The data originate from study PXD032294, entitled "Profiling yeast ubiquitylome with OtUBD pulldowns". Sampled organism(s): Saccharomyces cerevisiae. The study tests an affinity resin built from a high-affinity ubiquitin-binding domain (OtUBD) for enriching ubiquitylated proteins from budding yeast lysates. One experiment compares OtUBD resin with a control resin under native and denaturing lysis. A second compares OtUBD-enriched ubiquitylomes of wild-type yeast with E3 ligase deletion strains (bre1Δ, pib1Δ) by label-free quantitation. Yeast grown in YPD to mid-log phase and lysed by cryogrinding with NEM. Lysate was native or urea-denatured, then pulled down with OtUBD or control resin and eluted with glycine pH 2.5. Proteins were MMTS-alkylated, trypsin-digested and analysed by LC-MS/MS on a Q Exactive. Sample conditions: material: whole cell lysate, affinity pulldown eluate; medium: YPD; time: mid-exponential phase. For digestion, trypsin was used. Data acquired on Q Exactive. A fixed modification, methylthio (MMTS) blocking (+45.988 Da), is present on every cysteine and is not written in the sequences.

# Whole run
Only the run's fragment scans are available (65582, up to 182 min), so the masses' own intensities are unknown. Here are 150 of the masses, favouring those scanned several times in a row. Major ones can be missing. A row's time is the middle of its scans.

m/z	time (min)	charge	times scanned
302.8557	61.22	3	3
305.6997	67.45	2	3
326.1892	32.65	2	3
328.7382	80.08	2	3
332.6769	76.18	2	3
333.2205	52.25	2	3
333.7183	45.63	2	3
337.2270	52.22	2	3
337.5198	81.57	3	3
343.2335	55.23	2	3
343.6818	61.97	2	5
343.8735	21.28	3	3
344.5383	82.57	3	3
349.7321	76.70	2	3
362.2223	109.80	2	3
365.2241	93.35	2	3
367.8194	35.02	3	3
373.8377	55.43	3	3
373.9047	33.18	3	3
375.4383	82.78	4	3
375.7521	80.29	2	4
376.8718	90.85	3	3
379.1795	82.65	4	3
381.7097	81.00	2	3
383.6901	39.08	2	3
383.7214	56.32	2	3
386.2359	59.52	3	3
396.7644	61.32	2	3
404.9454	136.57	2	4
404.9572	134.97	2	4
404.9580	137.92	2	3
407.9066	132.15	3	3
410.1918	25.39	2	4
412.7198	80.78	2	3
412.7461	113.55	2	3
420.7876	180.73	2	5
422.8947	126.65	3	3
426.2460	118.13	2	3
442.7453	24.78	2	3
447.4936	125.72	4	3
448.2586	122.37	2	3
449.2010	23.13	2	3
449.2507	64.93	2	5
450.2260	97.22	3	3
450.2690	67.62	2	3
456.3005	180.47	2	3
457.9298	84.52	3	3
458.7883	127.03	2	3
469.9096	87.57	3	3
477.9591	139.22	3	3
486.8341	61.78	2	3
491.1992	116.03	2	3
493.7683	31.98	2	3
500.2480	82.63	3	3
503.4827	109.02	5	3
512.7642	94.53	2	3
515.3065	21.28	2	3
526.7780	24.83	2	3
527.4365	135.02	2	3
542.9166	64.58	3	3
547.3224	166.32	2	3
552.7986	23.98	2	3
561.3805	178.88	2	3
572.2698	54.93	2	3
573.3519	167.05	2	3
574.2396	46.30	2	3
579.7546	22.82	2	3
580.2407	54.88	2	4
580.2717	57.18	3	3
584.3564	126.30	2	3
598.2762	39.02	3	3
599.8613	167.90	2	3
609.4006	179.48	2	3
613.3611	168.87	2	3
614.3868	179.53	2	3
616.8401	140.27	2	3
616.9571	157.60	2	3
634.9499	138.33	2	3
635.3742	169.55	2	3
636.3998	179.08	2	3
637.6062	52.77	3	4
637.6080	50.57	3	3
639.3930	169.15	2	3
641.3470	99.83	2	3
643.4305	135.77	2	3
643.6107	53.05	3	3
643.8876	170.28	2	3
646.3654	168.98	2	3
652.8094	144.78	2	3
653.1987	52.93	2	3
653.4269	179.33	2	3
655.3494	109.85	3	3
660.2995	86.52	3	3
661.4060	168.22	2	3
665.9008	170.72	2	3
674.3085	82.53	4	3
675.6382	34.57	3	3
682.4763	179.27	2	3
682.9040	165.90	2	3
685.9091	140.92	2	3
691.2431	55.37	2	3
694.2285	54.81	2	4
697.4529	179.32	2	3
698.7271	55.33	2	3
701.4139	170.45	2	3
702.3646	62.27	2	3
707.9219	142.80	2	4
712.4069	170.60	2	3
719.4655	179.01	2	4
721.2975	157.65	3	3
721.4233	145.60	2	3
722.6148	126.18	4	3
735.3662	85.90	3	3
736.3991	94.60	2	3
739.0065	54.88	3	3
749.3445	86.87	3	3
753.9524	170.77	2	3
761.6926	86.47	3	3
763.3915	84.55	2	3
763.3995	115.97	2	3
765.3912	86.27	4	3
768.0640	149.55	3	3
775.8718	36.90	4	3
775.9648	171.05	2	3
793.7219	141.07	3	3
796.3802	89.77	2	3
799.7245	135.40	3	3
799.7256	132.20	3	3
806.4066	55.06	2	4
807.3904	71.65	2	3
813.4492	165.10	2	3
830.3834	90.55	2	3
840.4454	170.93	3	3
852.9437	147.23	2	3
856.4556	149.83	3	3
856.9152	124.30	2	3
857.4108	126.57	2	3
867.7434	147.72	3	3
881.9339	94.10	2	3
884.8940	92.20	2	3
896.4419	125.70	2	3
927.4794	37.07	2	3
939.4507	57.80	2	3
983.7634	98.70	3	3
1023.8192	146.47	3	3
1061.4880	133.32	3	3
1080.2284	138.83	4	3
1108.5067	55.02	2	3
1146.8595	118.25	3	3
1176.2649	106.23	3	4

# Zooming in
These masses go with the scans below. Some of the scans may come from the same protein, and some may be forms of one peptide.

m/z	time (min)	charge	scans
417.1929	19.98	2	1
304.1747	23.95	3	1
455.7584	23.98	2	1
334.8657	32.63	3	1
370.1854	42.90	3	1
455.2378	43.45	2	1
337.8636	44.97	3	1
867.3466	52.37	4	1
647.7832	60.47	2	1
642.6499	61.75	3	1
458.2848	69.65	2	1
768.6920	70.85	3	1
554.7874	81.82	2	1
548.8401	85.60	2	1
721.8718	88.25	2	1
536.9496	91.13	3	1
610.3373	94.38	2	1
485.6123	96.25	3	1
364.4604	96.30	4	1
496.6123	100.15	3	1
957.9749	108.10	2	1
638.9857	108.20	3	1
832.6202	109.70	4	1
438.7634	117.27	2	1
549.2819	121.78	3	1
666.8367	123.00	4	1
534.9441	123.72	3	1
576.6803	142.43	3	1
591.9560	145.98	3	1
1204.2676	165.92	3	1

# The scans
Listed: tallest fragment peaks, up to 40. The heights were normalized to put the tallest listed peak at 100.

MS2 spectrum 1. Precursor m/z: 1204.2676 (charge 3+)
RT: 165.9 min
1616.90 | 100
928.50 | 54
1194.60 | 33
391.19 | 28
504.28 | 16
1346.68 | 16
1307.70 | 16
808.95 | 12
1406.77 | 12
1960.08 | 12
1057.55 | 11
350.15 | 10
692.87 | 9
Rank 1: LNYWQDVYGFDYSPFVPLVLHEPIVDTVER [90%]
Labelled peaks:
- 350.15: internal YW
- 391.19: b(3)
- 504.28: y(4)
- 808.95: y(14)++
- 928.50: y(8)
- 1057.55: y(9)
- 1194.60: y(10)
- 1307.70: y(11)
- 1346.68: y(23)++
- 1406.77: y(12)
- 1616.90: y(14)
- 1960.08: y(17)

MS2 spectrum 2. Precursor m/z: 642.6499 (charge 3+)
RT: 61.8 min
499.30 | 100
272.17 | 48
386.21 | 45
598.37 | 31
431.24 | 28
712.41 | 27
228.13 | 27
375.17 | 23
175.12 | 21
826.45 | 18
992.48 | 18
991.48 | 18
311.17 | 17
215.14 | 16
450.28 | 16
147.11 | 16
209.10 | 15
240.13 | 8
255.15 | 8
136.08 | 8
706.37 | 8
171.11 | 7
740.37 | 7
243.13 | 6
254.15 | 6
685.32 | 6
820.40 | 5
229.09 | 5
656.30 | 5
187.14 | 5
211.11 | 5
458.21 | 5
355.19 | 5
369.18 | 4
Rank 1: LNM[Oxidation]PAAAADNNNNVINPR picked at isotope +1 [98%]
Labelled peaks:
- 175.12: y(1)
- 211.11: b(2)-NH3
- 228.13: b(2)
- 229.09: internal NN
- 240.13: internal PAA
- 255.15: y(2)-NH3
- 272.17: y(2)
- 311.17: b(3)-CH4SO
- 369.18: y(3)-NH3
- 375.17: b(3)
- 386.21: y(3)
- 499.30: y(4)
- 598.37: y(5)
- 685.32: b(7)
- 712.41: y(6)
- 826.45: y(7)

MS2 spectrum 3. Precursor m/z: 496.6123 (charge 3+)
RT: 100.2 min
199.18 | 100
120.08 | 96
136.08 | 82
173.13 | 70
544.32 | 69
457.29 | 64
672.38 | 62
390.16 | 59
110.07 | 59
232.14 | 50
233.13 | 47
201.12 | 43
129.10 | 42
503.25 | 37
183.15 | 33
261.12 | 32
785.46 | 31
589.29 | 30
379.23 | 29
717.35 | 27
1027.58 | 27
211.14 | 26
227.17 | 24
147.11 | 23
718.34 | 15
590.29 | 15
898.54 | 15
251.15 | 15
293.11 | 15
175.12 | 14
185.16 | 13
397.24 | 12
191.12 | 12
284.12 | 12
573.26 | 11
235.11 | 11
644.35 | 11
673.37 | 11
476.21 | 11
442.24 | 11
Rank 1: LSPYEILQSPGRK [99%]
Labelled peaks:
- 129.10: y(1)-H2O
- 136.08: Imm-Y
- 147.11: y(1)
- 173.13: a(2)
- 201.12: b(2)
- 390.16: internal PYE
- 457.29: y(4)
- 503.25: internal PYEI
- 544.32: y(5)
- 590.29: b(5)
- 644.35: y(11)++
- 672.38: y(6)
- 785.46: y(7)
- 898.54: y(8)
- 1027.58: y(9)

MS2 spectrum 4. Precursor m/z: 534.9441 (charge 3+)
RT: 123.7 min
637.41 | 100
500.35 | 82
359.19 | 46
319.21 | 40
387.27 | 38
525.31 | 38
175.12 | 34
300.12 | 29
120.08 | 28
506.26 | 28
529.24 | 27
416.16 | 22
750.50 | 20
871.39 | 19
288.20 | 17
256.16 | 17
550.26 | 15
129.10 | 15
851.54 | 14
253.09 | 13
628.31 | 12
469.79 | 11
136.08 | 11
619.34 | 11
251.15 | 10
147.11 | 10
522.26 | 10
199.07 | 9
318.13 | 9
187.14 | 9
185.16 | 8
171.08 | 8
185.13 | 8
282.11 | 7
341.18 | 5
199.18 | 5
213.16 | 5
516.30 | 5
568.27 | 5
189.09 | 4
Rank 1: DHYLVEGGLIFPDK [99%]
Labelled peaks:
- 120.08: Imm-F
- 129.10: y(1)-H2O
- 136.08: Imm-Y
- 147.11: y(1)
- 253.09: b(2)
- 341.18: y(3)-H2O
- 359.19: y(3)
- 416.16: b(3)
- 506.26: y(4)
- 529.24: b(4)
- 619.34: y(5)
- 628.31: b(5)
- 871.39: b(8)

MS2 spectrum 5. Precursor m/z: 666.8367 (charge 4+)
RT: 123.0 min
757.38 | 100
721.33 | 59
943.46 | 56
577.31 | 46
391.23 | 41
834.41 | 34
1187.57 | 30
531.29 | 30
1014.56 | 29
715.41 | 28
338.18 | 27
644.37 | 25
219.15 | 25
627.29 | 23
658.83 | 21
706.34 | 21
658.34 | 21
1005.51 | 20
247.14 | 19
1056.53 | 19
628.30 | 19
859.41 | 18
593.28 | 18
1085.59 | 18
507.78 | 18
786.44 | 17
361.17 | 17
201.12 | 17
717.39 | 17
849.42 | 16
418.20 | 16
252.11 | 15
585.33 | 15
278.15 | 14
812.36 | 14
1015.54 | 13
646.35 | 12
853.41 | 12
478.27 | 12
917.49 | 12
Rank 1: NHNLNQIIVTFDSYGVSNHINHK [90%]
Labelled peaks:
- 252.11: b(2)
- 361.17: b(6)++
- 593.28: b(5)
- 628.30: y(11)++
- 721.33: b(6)
- 834.41: b(7)
- 849.42: y(7)
- 859.41: y(15)++
- 943.46: b(17)-NH3++
- 1005.51: y(9)
Probable co-eluting peptide: FVAPSLASVDGLR, 2+, precursor 666.37. Ions: b(2) 247.14, y(6) 646.35, y(7) 717.39, y(9) 917.49, y(11) 1085.59

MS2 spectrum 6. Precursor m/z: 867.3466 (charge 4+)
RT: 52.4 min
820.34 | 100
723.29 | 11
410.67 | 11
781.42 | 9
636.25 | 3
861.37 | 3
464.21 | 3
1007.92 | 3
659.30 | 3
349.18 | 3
Rank 1: HVDELDHDEATEEHENN[Deamidated]DSDNSLPSGDDSSR [20%]; HVDELDHDEATEEHEN[Deamidated]NDSDNSLPSGDDSSR [20%]; HVDELDHDEATEEHENNDSDN[Deamidated]SLPSGDDSSR [20%]; other [40%]
Labelled peaks, taking the likeliest candidate:
- 349.18: y(3)
- 410.67: y(8)++
- 464.21: y(4)
- 636.25: y(6)
- 723.29: y(7)
- 820.34: y(8)

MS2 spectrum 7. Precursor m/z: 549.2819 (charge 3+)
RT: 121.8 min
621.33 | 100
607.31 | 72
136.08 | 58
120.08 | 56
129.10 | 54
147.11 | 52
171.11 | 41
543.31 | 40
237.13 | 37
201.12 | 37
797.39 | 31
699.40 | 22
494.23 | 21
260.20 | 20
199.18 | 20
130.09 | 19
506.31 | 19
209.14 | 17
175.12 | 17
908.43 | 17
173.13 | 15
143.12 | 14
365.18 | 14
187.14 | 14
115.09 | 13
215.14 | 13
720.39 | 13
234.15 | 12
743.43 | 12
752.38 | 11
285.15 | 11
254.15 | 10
Rank 1: HVIGVDMSSIIEM[Oxidation]AK [99%]
Labelled peaks:
- 129.10: y(1)-H2O
- 130.09: y(1)-NH3
- 143.12: internal IG-CO
- 147.11: y(1)
- 171.11: internal IG
- 201.12: y(2)-NH3
- 209.14: a(2)
- 237.13: b(2)
- 365.18: y(3)
- 494.23: y(4)
- 506.31: b(5)
- 543.31: y(5)-CH4SO
- 607.31: y(5)
- 621.33: b(6)
- 720.39: y(6)
- 743.43: y(7)-CH4SO
- 752.38: b(7)
- 908.43: b(9)-H2O

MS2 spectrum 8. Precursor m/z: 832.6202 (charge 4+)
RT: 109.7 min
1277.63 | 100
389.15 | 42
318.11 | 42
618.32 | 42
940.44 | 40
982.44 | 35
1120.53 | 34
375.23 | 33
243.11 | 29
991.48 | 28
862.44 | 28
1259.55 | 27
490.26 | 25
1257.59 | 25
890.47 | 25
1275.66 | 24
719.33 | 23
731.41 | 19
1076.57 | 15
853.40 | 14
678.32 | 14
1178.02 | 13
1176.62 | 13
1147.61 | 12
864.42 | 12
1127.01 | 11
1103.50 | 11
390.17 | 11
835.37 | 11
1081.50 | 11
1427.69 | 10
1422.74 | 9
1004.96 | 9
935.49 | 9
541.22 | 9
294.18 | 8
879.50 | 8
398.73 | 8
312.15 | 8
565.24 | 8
Rank 1: LSESEQHYFNSYDHYGIHEEMLQDTVR [90%]
Labelled peaks:
- 312.15: b(3)-H2O
- 375.23: y(3)
- 490.26: y(4)
- 618.32: y(5)
- 731.41: y(6)
- 862.44: y(7)
- 864.42: y(14)++
- 991.48: y(8)
- 1103.50: b(9)-H2O
- 1120.53: y(9)
- 1257.59: y(10)
- 1427.69: y(12)

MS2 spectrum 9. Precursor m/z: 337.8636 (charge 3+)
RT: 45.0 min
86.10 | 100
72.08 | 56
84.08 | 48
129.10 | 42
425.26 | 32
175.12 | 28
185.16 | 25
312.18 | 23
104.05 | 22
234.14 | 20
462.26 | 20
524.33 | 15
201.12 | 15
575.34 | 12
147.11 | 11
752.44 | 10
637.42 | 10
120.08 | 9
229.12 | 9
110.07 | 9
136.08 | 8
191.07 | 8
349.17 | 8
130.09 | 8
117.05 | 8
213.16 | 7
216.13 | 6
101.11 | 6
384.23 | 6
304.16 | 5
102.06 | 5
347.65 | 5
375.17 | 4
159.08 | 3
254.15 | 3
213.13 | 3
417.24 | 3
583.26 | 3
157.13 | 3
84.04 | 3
Rank 1: MKDLVIHR [98%]
Labelled peaks:
- 72.08: Imm-V
- 84.08: Imm-K-NH3
- 86.10: Imm-L/I
- 101.11: Imm-K
- 104.05: Imm-M
- 110.07: Imm-H
- 175.12: y(1)
- 185.16: internal LV-CO
- 201.12: internal DL-CO
- 213.13: y(3)++
- 213.16: internal LV
- 229.12: internal DL
- 312.18: y(2)
- 375.17: b(3)
- 425.26: y(3)
- 524.33: y(4)
- 637.42: y(5)
- 752.44: y(6)

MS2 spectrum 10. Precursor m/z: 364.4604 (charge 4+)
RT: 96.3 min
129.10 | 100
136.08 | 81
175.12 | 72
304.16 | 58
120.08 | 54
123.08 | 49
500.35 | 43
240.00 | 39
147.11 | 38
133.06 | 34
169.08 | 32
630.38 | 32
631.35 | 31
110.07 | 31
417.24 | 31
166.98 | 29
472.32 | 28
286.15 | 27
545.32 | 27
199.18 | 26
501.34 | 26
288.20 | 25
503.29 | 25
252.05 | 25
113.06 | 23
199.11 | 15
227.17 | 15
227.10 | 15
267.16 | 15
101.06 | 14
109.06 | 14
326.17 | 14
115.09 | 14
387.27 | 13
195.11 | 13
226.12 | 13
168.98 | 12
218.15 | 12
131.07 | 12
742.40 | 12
Rank 1: DDKLLKPLDLER [90%]
Labelled peaks:
- 175.12: y(1)
- 286.15: y(2)-H2O
- 304.16: y(2)
- 417.24: y(3)
- 742.40: y(6)

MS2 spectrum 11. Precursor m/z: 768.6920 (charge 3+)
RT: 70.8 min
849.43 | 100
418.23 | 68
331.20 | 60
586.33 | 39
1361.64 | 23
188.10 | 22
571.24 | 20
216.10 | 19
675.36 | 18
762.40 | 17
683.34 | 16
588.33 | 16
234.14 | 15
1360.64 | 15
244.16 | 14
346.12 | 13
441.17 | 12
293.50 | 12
Rank 1: NTN[Deamidated]GISLDQPNDNASSSAVSPSK [80%]; other [20%]
Labelled peaks:
- 188.10: a(2)
- 216.10: b(2)
- 234.14: y(2)
- 331.20: y(3)
- 418.23: y(4)
- 441.17: internal PNDN
- 571.24: b(6)-NH3
- 588.33: y(6)
- 675.36: y(7)
- 683.34: b(7)-H2O
- 762.40: y(8)
- 849.43: y(9)

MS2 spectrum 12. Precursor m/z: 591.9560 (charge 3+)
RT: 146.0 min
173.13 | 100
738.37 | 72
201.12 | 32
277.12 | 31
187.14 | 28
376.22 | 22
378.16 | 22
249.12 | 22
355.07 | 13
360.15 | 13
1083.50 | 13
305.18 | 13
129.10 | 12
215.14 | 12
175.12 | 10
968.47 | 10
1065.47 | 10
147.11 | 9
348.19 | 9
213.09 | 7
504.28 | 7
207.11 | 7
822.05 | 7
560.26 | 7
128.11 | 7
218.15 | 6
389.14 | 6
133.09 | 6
Rank 1: SIFETIDTEFSQASAK [99%]
Labelled peaks:
- 129.10: y(1)-H2O
- 147.11: y(1)
- 173.13: a(2)
- 187.14: internal TI-CO
- 201.12: b(2)
- 215.14: internal TI
- 218.15: y(2)
- 249.12: internal FE-CO
- 277.12: internal FE
- 305.18: y(3)
- 348.19: b(3)
- 360.15: internal FET-H2O
- 376.22: y(4)
- 378.16: internal FET
- 504.28: y(5)
- 560.26: b(5)-H2O
- 738.37: y(7)
- 968.47: y(9)
- 1065.47: y(10)-H2O
- 1083.50: y(10)

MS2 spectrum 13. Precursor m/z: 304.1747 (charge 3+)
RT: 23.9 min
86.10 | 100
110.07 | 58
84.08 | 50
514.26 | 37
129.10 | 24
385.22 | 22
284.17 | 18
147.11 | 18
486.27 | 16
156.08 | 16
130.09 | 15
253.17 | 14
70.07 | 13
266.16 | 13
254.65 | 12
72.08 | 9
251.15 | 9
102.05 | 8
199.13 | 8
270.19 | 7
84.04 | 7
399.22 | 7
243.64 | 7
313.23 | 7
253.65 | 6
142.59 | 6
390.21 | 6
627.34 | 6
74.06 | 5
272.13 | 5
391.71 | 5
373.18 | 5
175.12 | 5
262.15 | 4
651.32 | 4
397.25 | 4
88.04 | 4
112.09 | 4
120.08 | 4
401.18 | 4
Rank 1: LRDELHK [99%]
Labelled peaks:
- 74.06: y(1)++
- 84.04: Imm-E-H2O
- 84.08: Imm-K-NH3
- 86.10: Imm-L/I
- 88.04: Imm-D
- 102.05: Imm-E
- 110.07: Imm-H
- 112.09: Imm-R-NH3
- 129.10: y(1)-H2O
- 130.09: y(1)-NH3
- 142.59: y(2)++
- 147.11: y(1)
- 199.13: y(3)++
- 251.15: internal LH
- 253.17: b(2)-NH3
- 254.65: y(4)-H2O++
- 266.16: y(2)-H2O
- 270.19: b(2)
- 272.13: internal RD
- 284.17: y(2)
- 385.22: b(3)
- 390.21: y(6)-H2O++
- 397.25: y(3)
- 399.22: y(6)++
- 401.18: internal RDE
- 486.27: a(4)
- 514.26: b(4)
- 627.34: b(5)

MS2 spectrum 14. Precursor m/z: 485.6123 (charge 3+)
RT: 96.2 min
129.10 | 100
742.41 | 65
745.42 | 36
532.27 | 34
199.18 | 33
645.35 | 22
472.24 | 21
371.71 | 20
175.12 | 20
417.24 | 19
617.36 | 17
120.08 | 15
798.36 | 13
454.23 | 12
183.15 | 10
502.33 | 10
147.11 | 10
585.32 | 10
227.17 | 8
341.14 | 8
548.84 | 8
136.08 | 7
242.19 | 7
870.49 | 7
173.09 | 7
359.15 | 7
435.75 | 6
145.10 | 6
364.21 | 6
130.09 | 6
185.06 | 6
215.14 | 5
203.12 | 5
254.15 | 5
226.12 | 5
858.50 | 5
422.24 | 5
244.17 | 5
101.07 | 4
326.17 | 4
The same neutral mass as scan 10, in a different charge state and at about the same time. Recurring here: that scan's y(1), y(3) and y(6).
Rank 1: DDKLLKPLDLER [99%]
Labelled peaks:
- 175.12: y(1)
- 199.18: internal LL-CO
- 227.17: internal LL
- 242.19: internal KL
- 326.17: internal PLD
- 341.14: b(3)-H2O
- 359.15: b(3)
- 371.71: y(6)++
- 417.24: y(3)
- 435.75: y(7)++
- 454.23: b(4)-H2O
- 472.24: b(4)
- 532.27: y(4)
- 548.84: y(9)++
- 585.32: b(5)
- 645.35: y(5)
- 742.41: y(6)

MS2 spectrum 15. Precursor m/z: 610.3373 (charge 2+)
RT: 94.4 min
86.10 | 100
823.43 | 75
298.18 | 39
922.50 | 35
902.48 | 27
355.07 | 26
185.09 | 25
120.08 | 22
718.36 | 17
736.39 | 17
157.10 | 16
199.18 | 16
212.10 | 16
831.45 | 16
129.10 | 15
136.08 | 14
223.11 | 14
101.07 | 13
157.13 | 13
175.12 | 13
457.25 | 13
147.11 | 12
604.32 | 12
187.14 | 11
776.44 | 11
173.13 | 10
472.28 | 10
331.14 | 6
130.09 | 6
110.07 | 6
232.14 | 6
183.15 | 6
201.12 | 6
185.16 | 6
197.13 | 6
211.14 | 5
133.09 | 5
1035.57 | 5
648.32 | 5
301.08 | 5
Rank 1: SPLVSYTPSLR [99%]
Labelled peaks:
- 86.10: Imm-L/I
- 136.08: Imm-Y
- 157.10: a(2)
- 173.13: internal SL-CO
- 175.12: y(1)
- 183.15: internal PL-CO
- 185.09: b(2)
- 201.12: internal SL
- 211.14: internal PL
- 298.18: b(3)
- 472.28: y(4)
- 736.39: y(6)
- 823.43: y(7)
- 922.50: y(8)
- 1035.57: y(9)

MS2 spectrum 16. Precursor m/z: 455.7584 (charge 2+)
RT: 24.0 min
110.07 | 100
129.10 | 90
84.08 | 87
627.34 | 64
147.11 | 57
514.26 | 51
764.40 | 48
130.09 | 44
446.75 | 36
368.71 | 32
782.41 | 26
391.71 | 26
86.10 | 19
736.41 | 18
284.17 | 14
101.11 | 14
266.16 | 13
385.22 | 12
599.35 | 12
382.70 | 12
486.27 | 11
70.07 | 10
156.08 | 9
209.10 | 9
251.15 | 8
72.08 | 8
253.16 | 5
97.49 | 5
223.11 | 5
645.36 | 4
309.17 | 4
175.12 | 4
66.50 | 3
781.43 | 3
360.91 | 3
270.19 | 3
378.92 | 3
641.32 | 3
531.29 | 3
The same neutral mass as scan 13, at another charge and at about the same time. Recurring here: that scan's b(2), b(3), b(4), b(5), y(1) and y(2).
Rank 1: LRDELHK [98%]
Labelled peaks:
- 84.08: Imm-K-NH3
- 86.10: Imm-L/I
- 101.11: Imm-K
- 110.07: Imm-H
- 129.10: y(1)-H2O
- 130.09: y(1)-NH3
- 147.11: y(1)
- 251.15: internal LH
- 253.16: b(2)-NH3
- 266.16: y(2)-H2O
- 270.19: b(2)
- 284.17: y(2)
- 382.70: b(6)++
- 385.22: b(3)
- 446.75: p-H2O++
- 486.27: a(4)
- 514.26: b(4)
- 599.35: a(5)
- 627.34: b(5)
- 641.32: y(5)
- 736.41: a(6)
- 764.40: b(6)

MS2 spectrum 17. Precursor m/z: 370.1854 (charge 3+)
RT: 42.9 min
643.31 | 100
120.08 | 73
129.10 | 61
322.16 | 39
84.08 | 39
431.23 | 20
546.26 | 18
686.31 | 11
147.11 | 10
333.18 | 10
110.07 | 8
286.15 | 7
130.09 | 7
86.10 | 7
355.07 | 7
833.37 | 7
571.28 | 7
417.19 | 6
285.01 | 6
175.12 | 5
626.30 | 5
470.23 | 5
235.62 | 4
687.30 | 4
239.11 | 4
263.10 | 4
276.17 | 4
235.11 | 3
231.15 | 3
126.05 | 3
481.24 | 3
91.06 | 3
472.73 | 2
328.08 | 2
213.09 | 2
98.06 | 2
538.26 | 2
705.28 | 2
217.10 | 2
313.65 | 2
Rank 1: FKFDTHGEK [99%]
Labelled peaks:
- 84.08: Imm-K-NH3
- 110.07: Imm-H
- 120.08: Imm-F
- 129.10: y(1)-H2O
- 130.09: y(1)-NH3
- 147.11: y(1)
- 235.62: y(4)++
- 276.17: b(2)
- 286.15: y(5)++
- 333.18: y(3)
- 470.23: y(4)
- 472.73: y(8)-NH3++
- 481.24: y(8)++
- 538.26: b(4)
- 571.28: y(5)
- 686.31: y(6)
- 833.37: y(7)

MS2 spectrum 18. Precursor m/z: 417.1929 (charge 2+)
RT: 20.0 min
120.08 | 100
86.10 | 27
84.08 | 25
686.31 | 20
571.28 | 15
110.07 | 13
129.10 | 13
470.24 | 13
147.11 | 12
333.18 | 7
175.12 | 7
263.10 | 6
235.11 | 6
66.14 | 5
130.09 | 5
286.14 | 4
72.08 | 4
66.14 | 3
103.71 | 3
Against scan 17, this peptide measures about 275.16 Da lighter. The peaks in common include that scan's y(1), y(3), y(4), y(5), y(5)++ and y(6). Shifted by that mass: scan 17's b(4) to 263.10 (b(2) here).
Rank 1: FDTHGEK [99%]
Labelled peaks:
- 84.08: Imm-K-NH3
- 110.07: Imm-H
- 120.08: Imm-F
- 129.10: y(1)-H2O
- 130.09: y(1)-NH3
- 147.11: y(1)
- 235.11: a(2)
- 263.10: b(2)
- 286.14: y(5)++
- 333.18: y(3)
- 470.24: y(4)
- 571.28: y(5)
- 686.31: y(6)

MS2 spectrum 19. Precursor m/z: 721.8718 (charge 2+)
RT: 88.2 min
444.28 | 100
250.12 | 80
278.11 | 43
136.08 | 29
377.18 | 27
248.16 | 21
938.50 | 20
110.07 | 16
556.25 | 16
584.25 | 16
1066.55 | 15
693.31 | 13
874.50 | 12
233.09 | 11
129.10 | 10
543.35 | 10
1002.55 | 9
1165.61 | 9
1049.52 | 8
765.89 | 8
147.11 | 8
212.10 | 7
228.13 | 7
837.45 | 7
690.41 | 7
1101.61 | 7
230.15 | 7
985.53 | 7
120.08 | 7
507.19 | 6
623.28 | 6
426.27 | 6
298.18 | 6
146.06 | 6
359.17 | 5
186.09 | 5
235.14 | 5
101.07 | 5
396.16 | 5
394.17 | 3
Rank 1: NYVQTM[Oxidation]FVPVTK [99%]
Labelled peaks:
- 101.07: Imm-Q
- 120.08: Imm-F
- 129.10: y(1)-H2O
- 136.08: Imm-Y
- 147.11: y(1)
- 228.13: internal VQ
- 230.15: y(2)-H2O
- 248.16: y(2)
- 250.12: a(2)
- 278.11: b(2)
- 298.18: internal PVT
- 359.17: b(3)-H2O
- 377.18: b(3)
- 396.16: internal TM[Oxidation]F
- 426.27: y(4)-H2O
- 444.28: y(4)
- 543.35: y(5)
- 690.41: y(6)
- 837.45: y(7)
- 874.50: y(8)-CH4SO
- 938.50: y(8)
- 1049.52: y(9)-NH3
- 1066.55: y(9)
- 1165.61: y(10)

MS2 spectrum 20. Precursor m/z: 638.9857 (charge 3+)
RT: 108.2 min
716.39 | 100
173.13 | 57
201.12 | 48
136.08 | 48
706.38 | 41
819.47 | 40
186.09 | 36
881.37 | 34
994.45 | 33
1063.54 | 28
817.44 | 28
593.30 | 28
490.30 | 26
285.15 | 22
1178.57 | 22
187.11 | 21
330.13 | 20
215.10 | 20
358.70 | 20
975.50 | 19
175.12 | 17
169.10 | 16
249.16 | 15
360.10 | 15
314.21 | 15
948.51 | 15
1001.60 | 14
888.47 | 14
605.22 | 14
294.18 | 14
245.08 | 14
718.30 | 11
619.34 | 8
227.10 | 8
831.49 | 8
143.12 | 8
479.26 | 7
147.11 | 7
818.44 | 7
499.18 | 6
Rank 1: SLIYGYDQSATPELTTR [99%]
Labelled peaks:
- 136.08: Imm-Y
- 173.13: a(2)
- 175.12: y(1)
- 201.12: b(2)
- 227.10: internal PE
- 314.21: b(3)
- 358.70: y(6)++
- 479.26: y(9)-H2O++
- 490.30: y(4)
- 499.18: internal YGYD
- 619.34: y(5)
- 716.39: y(6)
- 817.44: y(7)
- 888.47: y(8)
- 975.50: y(9)

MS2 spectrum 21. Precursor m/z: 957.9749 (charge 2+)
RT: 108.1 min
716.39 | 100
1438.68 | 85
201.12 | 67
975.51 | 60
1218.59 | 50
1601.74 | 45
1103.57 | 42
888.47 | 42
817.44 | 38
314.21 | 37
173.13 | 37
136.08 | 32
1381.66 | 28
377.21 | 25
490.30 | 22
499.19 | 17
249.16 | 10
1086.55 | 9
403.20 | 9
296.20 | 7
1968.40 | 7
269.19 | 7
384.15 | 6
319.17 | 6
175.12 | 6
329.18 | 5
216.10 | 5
The same neutral mass as scan 20, at another charge and at about the same time. Shared peaks include that scan's b(2), b(3), y(1), y(4), y(6), y(7), y(8) and y(9).
Rank 1: SLIYGYDQSATPELTTR [99%]
Labelled peaks:
- 136.08: Imm-Y
- 173.13: a(2)
- 175.12: y(1)
- 201.12: b(2)
- 216.10: internal QS
- 296.20: b(3)-H2O
- 314.21: b(3)
- 377.21: y(3)
- 384.15: internal YGY
- 490.30: y(4)
- 716.39: y(6)
- 817.44: y(7)
- 888.47: y(8)
- 975.51: y(9)
- 1086.55: y(10)-NH3
- 1103.57: y(10)
- 1218.59: y(11)
- 1381.66: y(12)
- 1438.68: y(13)
- 1601.74: y(14)

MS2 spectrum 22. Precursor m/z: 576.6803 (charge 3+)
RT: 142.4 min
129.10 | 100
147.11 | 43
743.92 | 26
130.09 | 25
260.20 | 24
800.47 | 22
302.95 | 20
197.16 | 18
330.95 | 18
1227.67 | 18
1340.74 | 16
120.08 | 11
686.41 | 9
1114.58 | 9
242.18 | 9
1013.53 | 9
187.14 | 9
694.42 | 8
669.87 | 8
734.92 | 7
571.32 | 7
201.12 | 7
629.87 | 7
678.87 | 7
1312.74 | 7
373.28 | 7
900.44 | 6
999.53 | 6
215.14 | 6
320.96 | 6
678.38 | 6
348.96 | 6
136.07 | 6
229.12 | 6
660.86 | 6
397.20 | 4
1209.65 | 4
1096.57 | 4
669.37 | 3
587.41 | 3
Rank 1: KIDLASIREDITLLK [99%]
Labelled peaks:
- 129.10: y(1)-H2O
- 130.09: y(1)-NH3
- 147.11: y(1)
- 187.14: y(3)++
- 201.12: internal SI
- 215.14: internal IT
- 229.12: internal ID
- 242.18: b(2)
- 260.20: y(2)
- 373.28: y(3)
- 587.41: y(5)
- 629.87: y(11)++
- 669.37: b(12)-H2O++
- 669.87: b(12)-NH3++
- 678.38: b(12)++
- 678.87: b(12)++ isotope
- 686.41: y(12)++
- 734.92: b(13)++
- 743.92: y(13)++
- 800.47: y(14)++

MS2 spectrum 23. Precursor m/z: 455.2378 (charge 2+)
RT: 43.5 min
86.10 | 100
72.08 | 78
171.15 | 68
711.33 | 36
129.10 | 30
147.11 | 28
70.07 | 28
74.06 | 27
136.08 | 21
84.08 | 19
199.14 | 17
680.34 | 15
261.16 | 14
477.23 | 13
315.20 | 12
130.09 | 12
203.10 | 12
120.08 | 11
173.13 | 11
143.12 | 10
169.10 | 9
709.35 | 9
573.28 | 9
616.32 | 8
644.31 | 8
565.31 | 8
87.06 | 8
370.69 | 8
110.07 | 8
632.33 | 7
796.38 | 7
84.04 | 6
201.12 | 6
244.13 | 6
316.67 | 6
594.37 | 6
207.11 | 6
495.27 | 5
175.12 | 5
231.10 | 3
Rank 1: VVSFSENK [98%]
Labelled peaks:
- 72.08: Imm-V
- 84.04: Imm-E-H2O
- 84.08: Imm-K-NH3
- 87.06: Imm-N
- 120.08: Imm-F
- 129.10: y(1)-H2O
- 130.09: y(1)-NH3
- 147.11: y(1)
- 171.15: a(2)
- 199.14: b(2)
- 244.13: y(2)-NH3
- 261.16: y(2)
- 477.23: y(4)
- 711.33: y(6)

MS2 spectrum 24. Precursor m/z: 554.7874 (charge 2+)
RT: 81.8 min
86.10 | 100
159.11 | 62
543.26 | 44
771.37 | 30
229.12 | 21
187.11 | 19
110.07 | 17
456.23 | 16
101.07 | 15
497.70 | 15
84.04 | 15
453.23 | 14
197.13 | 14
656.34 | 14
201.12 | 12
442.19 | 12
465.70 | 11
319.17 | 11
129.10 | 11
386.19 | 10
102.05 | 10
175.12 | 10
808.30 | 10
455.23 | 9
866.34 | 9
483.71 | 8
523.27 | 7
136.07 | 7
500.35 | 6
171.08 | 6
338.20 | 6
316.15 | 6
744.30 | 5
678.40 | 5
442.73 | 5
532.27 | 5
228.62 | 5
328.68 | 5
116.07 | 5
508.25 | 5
Rank 1: [Gln->pyro-Glu]-QIIDISHGSR [90%]
Labelled peaks:
- 84.04: a(1)
- 86.10: Imm-L/I
- 101.07: Imm-Q
- 110.07: Imm-H
- 175.12: y(1)
- 197.13: a(2)
- 201.12: internal IS
- 229.12: internal ID
- 316.15: internal DIS
- 319.17: y(3)
- 328.68: y(6)++
- 338.20: b(3)
- 386.19: y(7)++
- 442.73: y(8)++
- 453.23: b(4)
- 456.23: y(4)
- 543.26: y(5)
- 656.34: y(6)
- 771.37: y(7)

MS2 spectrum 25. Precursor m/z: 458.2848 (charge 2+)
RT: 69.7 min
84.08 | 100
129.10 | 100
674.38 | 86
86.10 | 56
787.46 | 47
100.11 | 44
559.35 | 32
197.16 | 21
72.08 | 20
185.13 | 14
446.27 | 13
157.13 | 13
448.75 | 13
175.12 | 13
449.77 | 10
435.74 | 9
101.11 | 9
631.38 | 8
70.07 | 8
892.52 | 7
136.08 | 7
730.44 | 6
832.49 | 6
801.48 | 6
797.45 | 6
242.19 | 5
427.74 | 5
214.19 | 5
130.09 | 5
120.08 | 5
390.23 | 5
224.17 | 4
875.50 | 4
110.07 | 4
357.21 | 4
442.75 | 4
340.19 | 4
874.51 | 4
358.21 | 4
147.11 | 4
Rank 1: KIDLASIR [99%]
Labelled peaks:
- 84.08: Imm-K-NH3
- 86.10: Imm-L/I
- 101.11: a(1)
- 157.13: internal LA-CO
- 175.12: y(1)
- 185.13: internal LA
- 214.19: a(2)
- 224.17: b(2)-H2O
- 242.19: b(2)
- 340.19: b(3)-NH3
- 357.21: b(3)
- 358.21: y(3)-NH3
- 446.27: y(4)
- 449.77: p-NH3++
- 559.35: y(5)
- 674.38: y(6)
- 787.46: y(7)

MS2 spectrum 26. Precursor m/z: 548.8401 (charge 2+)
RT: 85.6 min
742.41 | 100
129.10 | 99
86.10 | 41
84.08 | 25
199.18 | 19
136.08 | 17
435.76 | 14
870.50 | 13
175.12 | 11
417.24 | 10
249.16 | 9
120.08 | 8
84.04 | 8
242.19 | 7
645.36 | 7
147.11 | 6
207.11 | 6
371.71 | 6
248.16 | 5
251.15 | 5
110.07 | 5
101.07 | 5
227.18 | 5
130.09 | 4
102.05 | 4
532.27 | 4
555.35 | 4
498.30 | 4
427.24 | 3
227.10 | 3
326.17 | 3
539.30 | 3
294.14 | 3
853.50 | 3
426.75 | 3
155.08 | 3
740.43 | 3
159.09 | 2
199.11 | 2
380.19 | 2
Against scan 10, the neutral mass is about 358.15 Da lighter. Recurring here: that scan's y(1), y(3) and y(6).
Rank 1: LLKPLDLER [99%]
Labelled peaks:
- 84.04: Imm-E-H2O
- 84.08: Imm-K-NH3
- 86.10: Imm-L/I
- 102.05: Imm-E
- 175.12: y(1)
- 199.18: a(2)
- 227.18: b(2)
- 242.19: internal LK
- 326.17: internal PLD
- 371.71: y(6)++
- 417.24: y(3)
- 426.75: y(7)-H2O++
- 427.24: y(7)-NH3++
- 435.76: y(7)++
- 532.27: y(4)
- 645.36: y(5)
- 742.41: y(6)
- 870.50: y(7)

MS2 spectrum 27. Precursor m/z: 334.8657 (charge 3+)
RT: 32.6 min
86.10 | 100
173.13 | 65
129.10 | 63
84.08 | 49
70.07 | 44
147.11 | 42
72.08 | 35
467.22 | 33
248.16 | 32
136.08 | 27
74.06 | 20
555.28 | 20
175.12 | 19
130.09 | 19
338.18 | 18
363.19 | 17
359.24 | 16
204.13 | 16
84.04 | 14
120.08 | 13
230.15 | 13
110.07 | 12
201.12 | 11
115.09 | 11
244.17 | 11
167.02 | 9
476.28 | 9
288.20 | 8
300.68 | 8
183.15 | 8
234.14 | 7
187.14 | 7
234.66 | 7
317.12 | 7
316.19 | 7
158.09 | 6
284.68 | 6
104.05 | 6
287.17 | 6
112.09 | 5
Rank 1: TKPLTVDTK [98%]
Labelled peaks:
- 70.07: Imm-P
- 72.08: Imm-V
- 74.06: y(1)++
- 84.08: Imm-K-NH3
- 86.10: Imm-L/I
- 129.10: y(1)-H2O
- 130.09: y(1)-NH3
- 147.11: y(1)
- 230.15: b(2)
- 248.16: y(2)
- 363.19: y(3)

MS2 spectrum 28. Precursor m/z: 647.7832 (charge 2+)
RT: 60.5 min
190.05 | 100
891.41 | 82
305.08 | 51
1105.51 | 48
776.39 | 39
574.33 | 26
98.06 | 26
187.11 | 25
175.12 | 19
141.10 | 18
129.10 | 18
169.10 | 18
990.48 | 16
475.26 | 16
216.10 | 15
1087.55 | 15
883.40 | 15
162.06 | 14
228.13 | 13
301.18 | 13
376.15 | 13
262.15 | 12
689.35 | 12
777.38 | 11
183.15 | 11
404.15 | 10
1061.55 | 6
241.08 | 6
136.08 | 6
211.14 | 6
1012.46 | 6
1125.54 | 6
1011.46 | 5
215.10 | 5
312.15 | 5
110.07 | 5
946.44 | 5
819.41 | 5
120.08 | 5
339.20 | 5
Rank 1: [Acetyl]-M[Oxidation]DVDSDVNVSR [99%]
Labelled peaks:
- 162.06: a(1)
- 169.10: internal VS-H2O
- 175.12: y(1)
- 187.11: internal VS
- 190.05: b(1)
- 215.10: internal DV
- 241.08: b(2)-CH4SO
- 262.15: y(2)
- 305.08: b(2)
- 376.15: a(3)
- 404.15: b(3)
- 475.26: y(4)
- 574.33: y(5)
- 689.35: y(6)
- 776.39: y(7)
- 891.41: y(8)
- 990.48: y(9)
- 1105.51: y(10)

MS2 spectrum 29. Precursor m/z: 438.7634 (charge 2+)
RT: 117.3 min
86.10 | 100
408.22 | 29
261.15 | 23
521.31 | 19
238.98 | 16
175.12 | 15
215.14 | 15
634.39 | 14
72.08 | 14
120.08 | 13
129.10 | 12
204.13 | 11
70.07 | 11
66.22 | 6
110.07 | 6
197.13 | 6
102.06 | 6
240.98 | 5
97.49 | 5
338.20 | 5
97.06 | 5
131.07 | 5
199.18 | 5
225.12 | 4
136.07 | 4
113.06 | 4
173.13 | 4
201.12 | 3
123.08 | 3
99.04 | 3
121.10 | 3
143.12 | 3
Rank 1: ELLLFGGK [99%]
Labelled peaks:
- 86.10: Imm-L/I
- 102.06: a(1)
- 120.08: Imm-F
- 129.10: y(1)-H2O
- 204.13: y(2)
- 215.14: a(2)
- 225.12: b(2)-H2O
- 261.15: y(3)
- 338.20: b(3)-H2O
- 408.22: y(4)
- 521.31: y(5)
- 634.39: y(6)

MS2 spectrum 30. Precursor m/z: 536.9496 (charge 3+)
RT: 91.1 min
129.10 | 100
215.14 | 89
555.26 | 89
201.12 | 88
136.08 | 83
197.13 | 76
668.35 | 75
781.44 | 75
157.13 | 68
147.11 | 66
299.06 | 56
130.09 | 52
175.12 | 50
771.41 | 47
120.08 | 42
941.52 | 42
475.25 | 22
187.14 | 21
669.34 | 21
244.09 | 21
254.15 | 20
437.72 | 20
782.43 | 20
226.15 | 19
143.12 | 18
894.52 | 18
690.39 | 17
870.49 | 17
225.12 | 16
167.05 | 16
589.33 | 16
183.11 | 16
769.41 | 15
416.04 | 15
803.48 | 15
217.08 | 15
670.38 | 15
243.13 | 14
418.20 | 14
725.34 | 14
Rank 1: ELNESAALLLHNER [99%]
Labelled peaks:
- 175.12: y(1)
- 215.14: a(2)
- 225.12: b(2)-H2O
- 243.13: b(2)
- 418.20: y(3)
- 555.26: y(4)
- 668.35: y(5)
- 781.44: y(6)
- 894.52: y(7)

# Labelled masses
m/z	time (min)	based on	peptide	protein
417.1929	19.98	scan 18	FDTHGEK	PFK1
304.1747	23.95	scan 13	LRDELHK	SSM4
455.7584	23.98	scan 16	LRDELHK	SSM4
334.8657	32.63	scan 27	TKPLTVDTK	AIM44
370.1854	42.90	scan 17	FKFDTHGEK	PFK1
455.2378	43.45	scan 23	VVSFSENK	DOA1
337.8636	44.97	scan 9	MKDLVIHR	RTN2
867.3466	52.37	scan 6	HVDELDHDEATEEHENN[Deamidated]DSDNSLPSGDDSSR (only a guess)	SSM4, if the peptide is right
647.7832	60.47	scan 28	[Acetyl]-M[Oxidation]DVDSDVNVSR	SSM4
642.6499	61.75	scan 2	LNM[Oxidation]PAAAADNNNNVINPR picked at isotope +1	SSM4
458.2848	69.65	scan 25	KIDLASIR	PFK1
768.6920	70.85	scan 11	NTN[Deamidated]GISLDQPNDNASSSAVSPSK (uncertain)	DOA1, if the peptide is right
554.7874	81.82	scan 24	[Gln->pyro-Glu]-QIIDISHGSR	SSM4
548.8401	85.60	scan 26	LLKPLDLER	SSM4
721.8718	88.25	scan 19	NYVQTM[Oxidation]FVPVTK	SSM4
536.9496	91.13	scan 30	ELNESAALLLHNER	GPI12
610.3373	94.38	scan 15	SPLVSYTPSLR	AIM44
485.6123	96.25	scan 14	DDKLLKPLDLER	SSM4
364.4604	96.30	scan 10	DDKLLKPLDLER	SSM4
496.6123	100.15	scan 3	LSPYEILQSPGRK	DOA1
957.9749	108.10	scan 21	SLIYGYDQSATPELTTR	SSM4
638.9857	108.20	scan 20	SLIYGYDQSATPELTTR	SSM4
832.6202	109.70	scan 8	LSESEQHYFNSYDHYGIHEEMLQDTVR	HMT1
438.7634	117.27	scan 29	ELLLFGGK	DOA1
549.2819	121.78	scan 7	HVIGVDMSSIIEM[Oxidation]AK	HMT1
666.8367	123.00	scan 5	NHNLNQIIVTFDSYGVSNHINHK	GPI12
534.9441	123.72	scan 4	DHYLVEGGLIFPDK	HMT1
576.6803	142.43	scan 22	KIDLASIREDITLLK	PFK1
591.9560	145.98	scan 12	SIFETIDTEFSQASAK	DOA1
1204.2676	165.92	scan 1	LNYWQDVYGFDYSPFVPLVLHEPIVDTVER	HMT1

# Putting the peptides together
- Scans 1, 4, 7 and 8: 4 peptides of Protein arginine N-methyltransferase 1 (HMT1, P38074). These scans cover residues 16-42, 83-97, 152-165 and 183-212 of its 348 residues.
- Scans 2, 10, 13, 14, 16, 19, 20, 21, 24, 26 and 28: 8 peptides of ERAD-associated E3 ubiquitin-protein ligase DOA10 (SSM4, P40318). These scans cover residues 1-18, 173-189, 284-301, 904-927 and 1241-1250 of its 1319 residues. Scan 6 may belong here too.
- Scans 3, 12, 23 and 29: 4 peptides of Protein DOA1 (DOA1, P36037). These scans cover residues 67-74, 145-152, 324-336 and 598-613 of its 715 residues. Scan 11 may belong here too.
- Scans 5 and 30: 2 peptides of N-acetylglucosaminyl-phosphatidylinositol de-N-acetylase (GPI12, P23797). These scans cover residues 108-121 and 155-177 of its 304 residues.
- Scans 15 and 27: 2 peptides of Altered inheritance of mitochondria protein 44 (AIM44, Q99299). These scans cover residues 379-387 and 407-417 of its 758 residues.
- Scans 17, 18, 22 and 25: 4 peptides of ATP-dependent 6-phosphofructokinase subunit alpha (PFK1, P16861). These scans cover residues 793-807 and 905-913 of its 987 residues.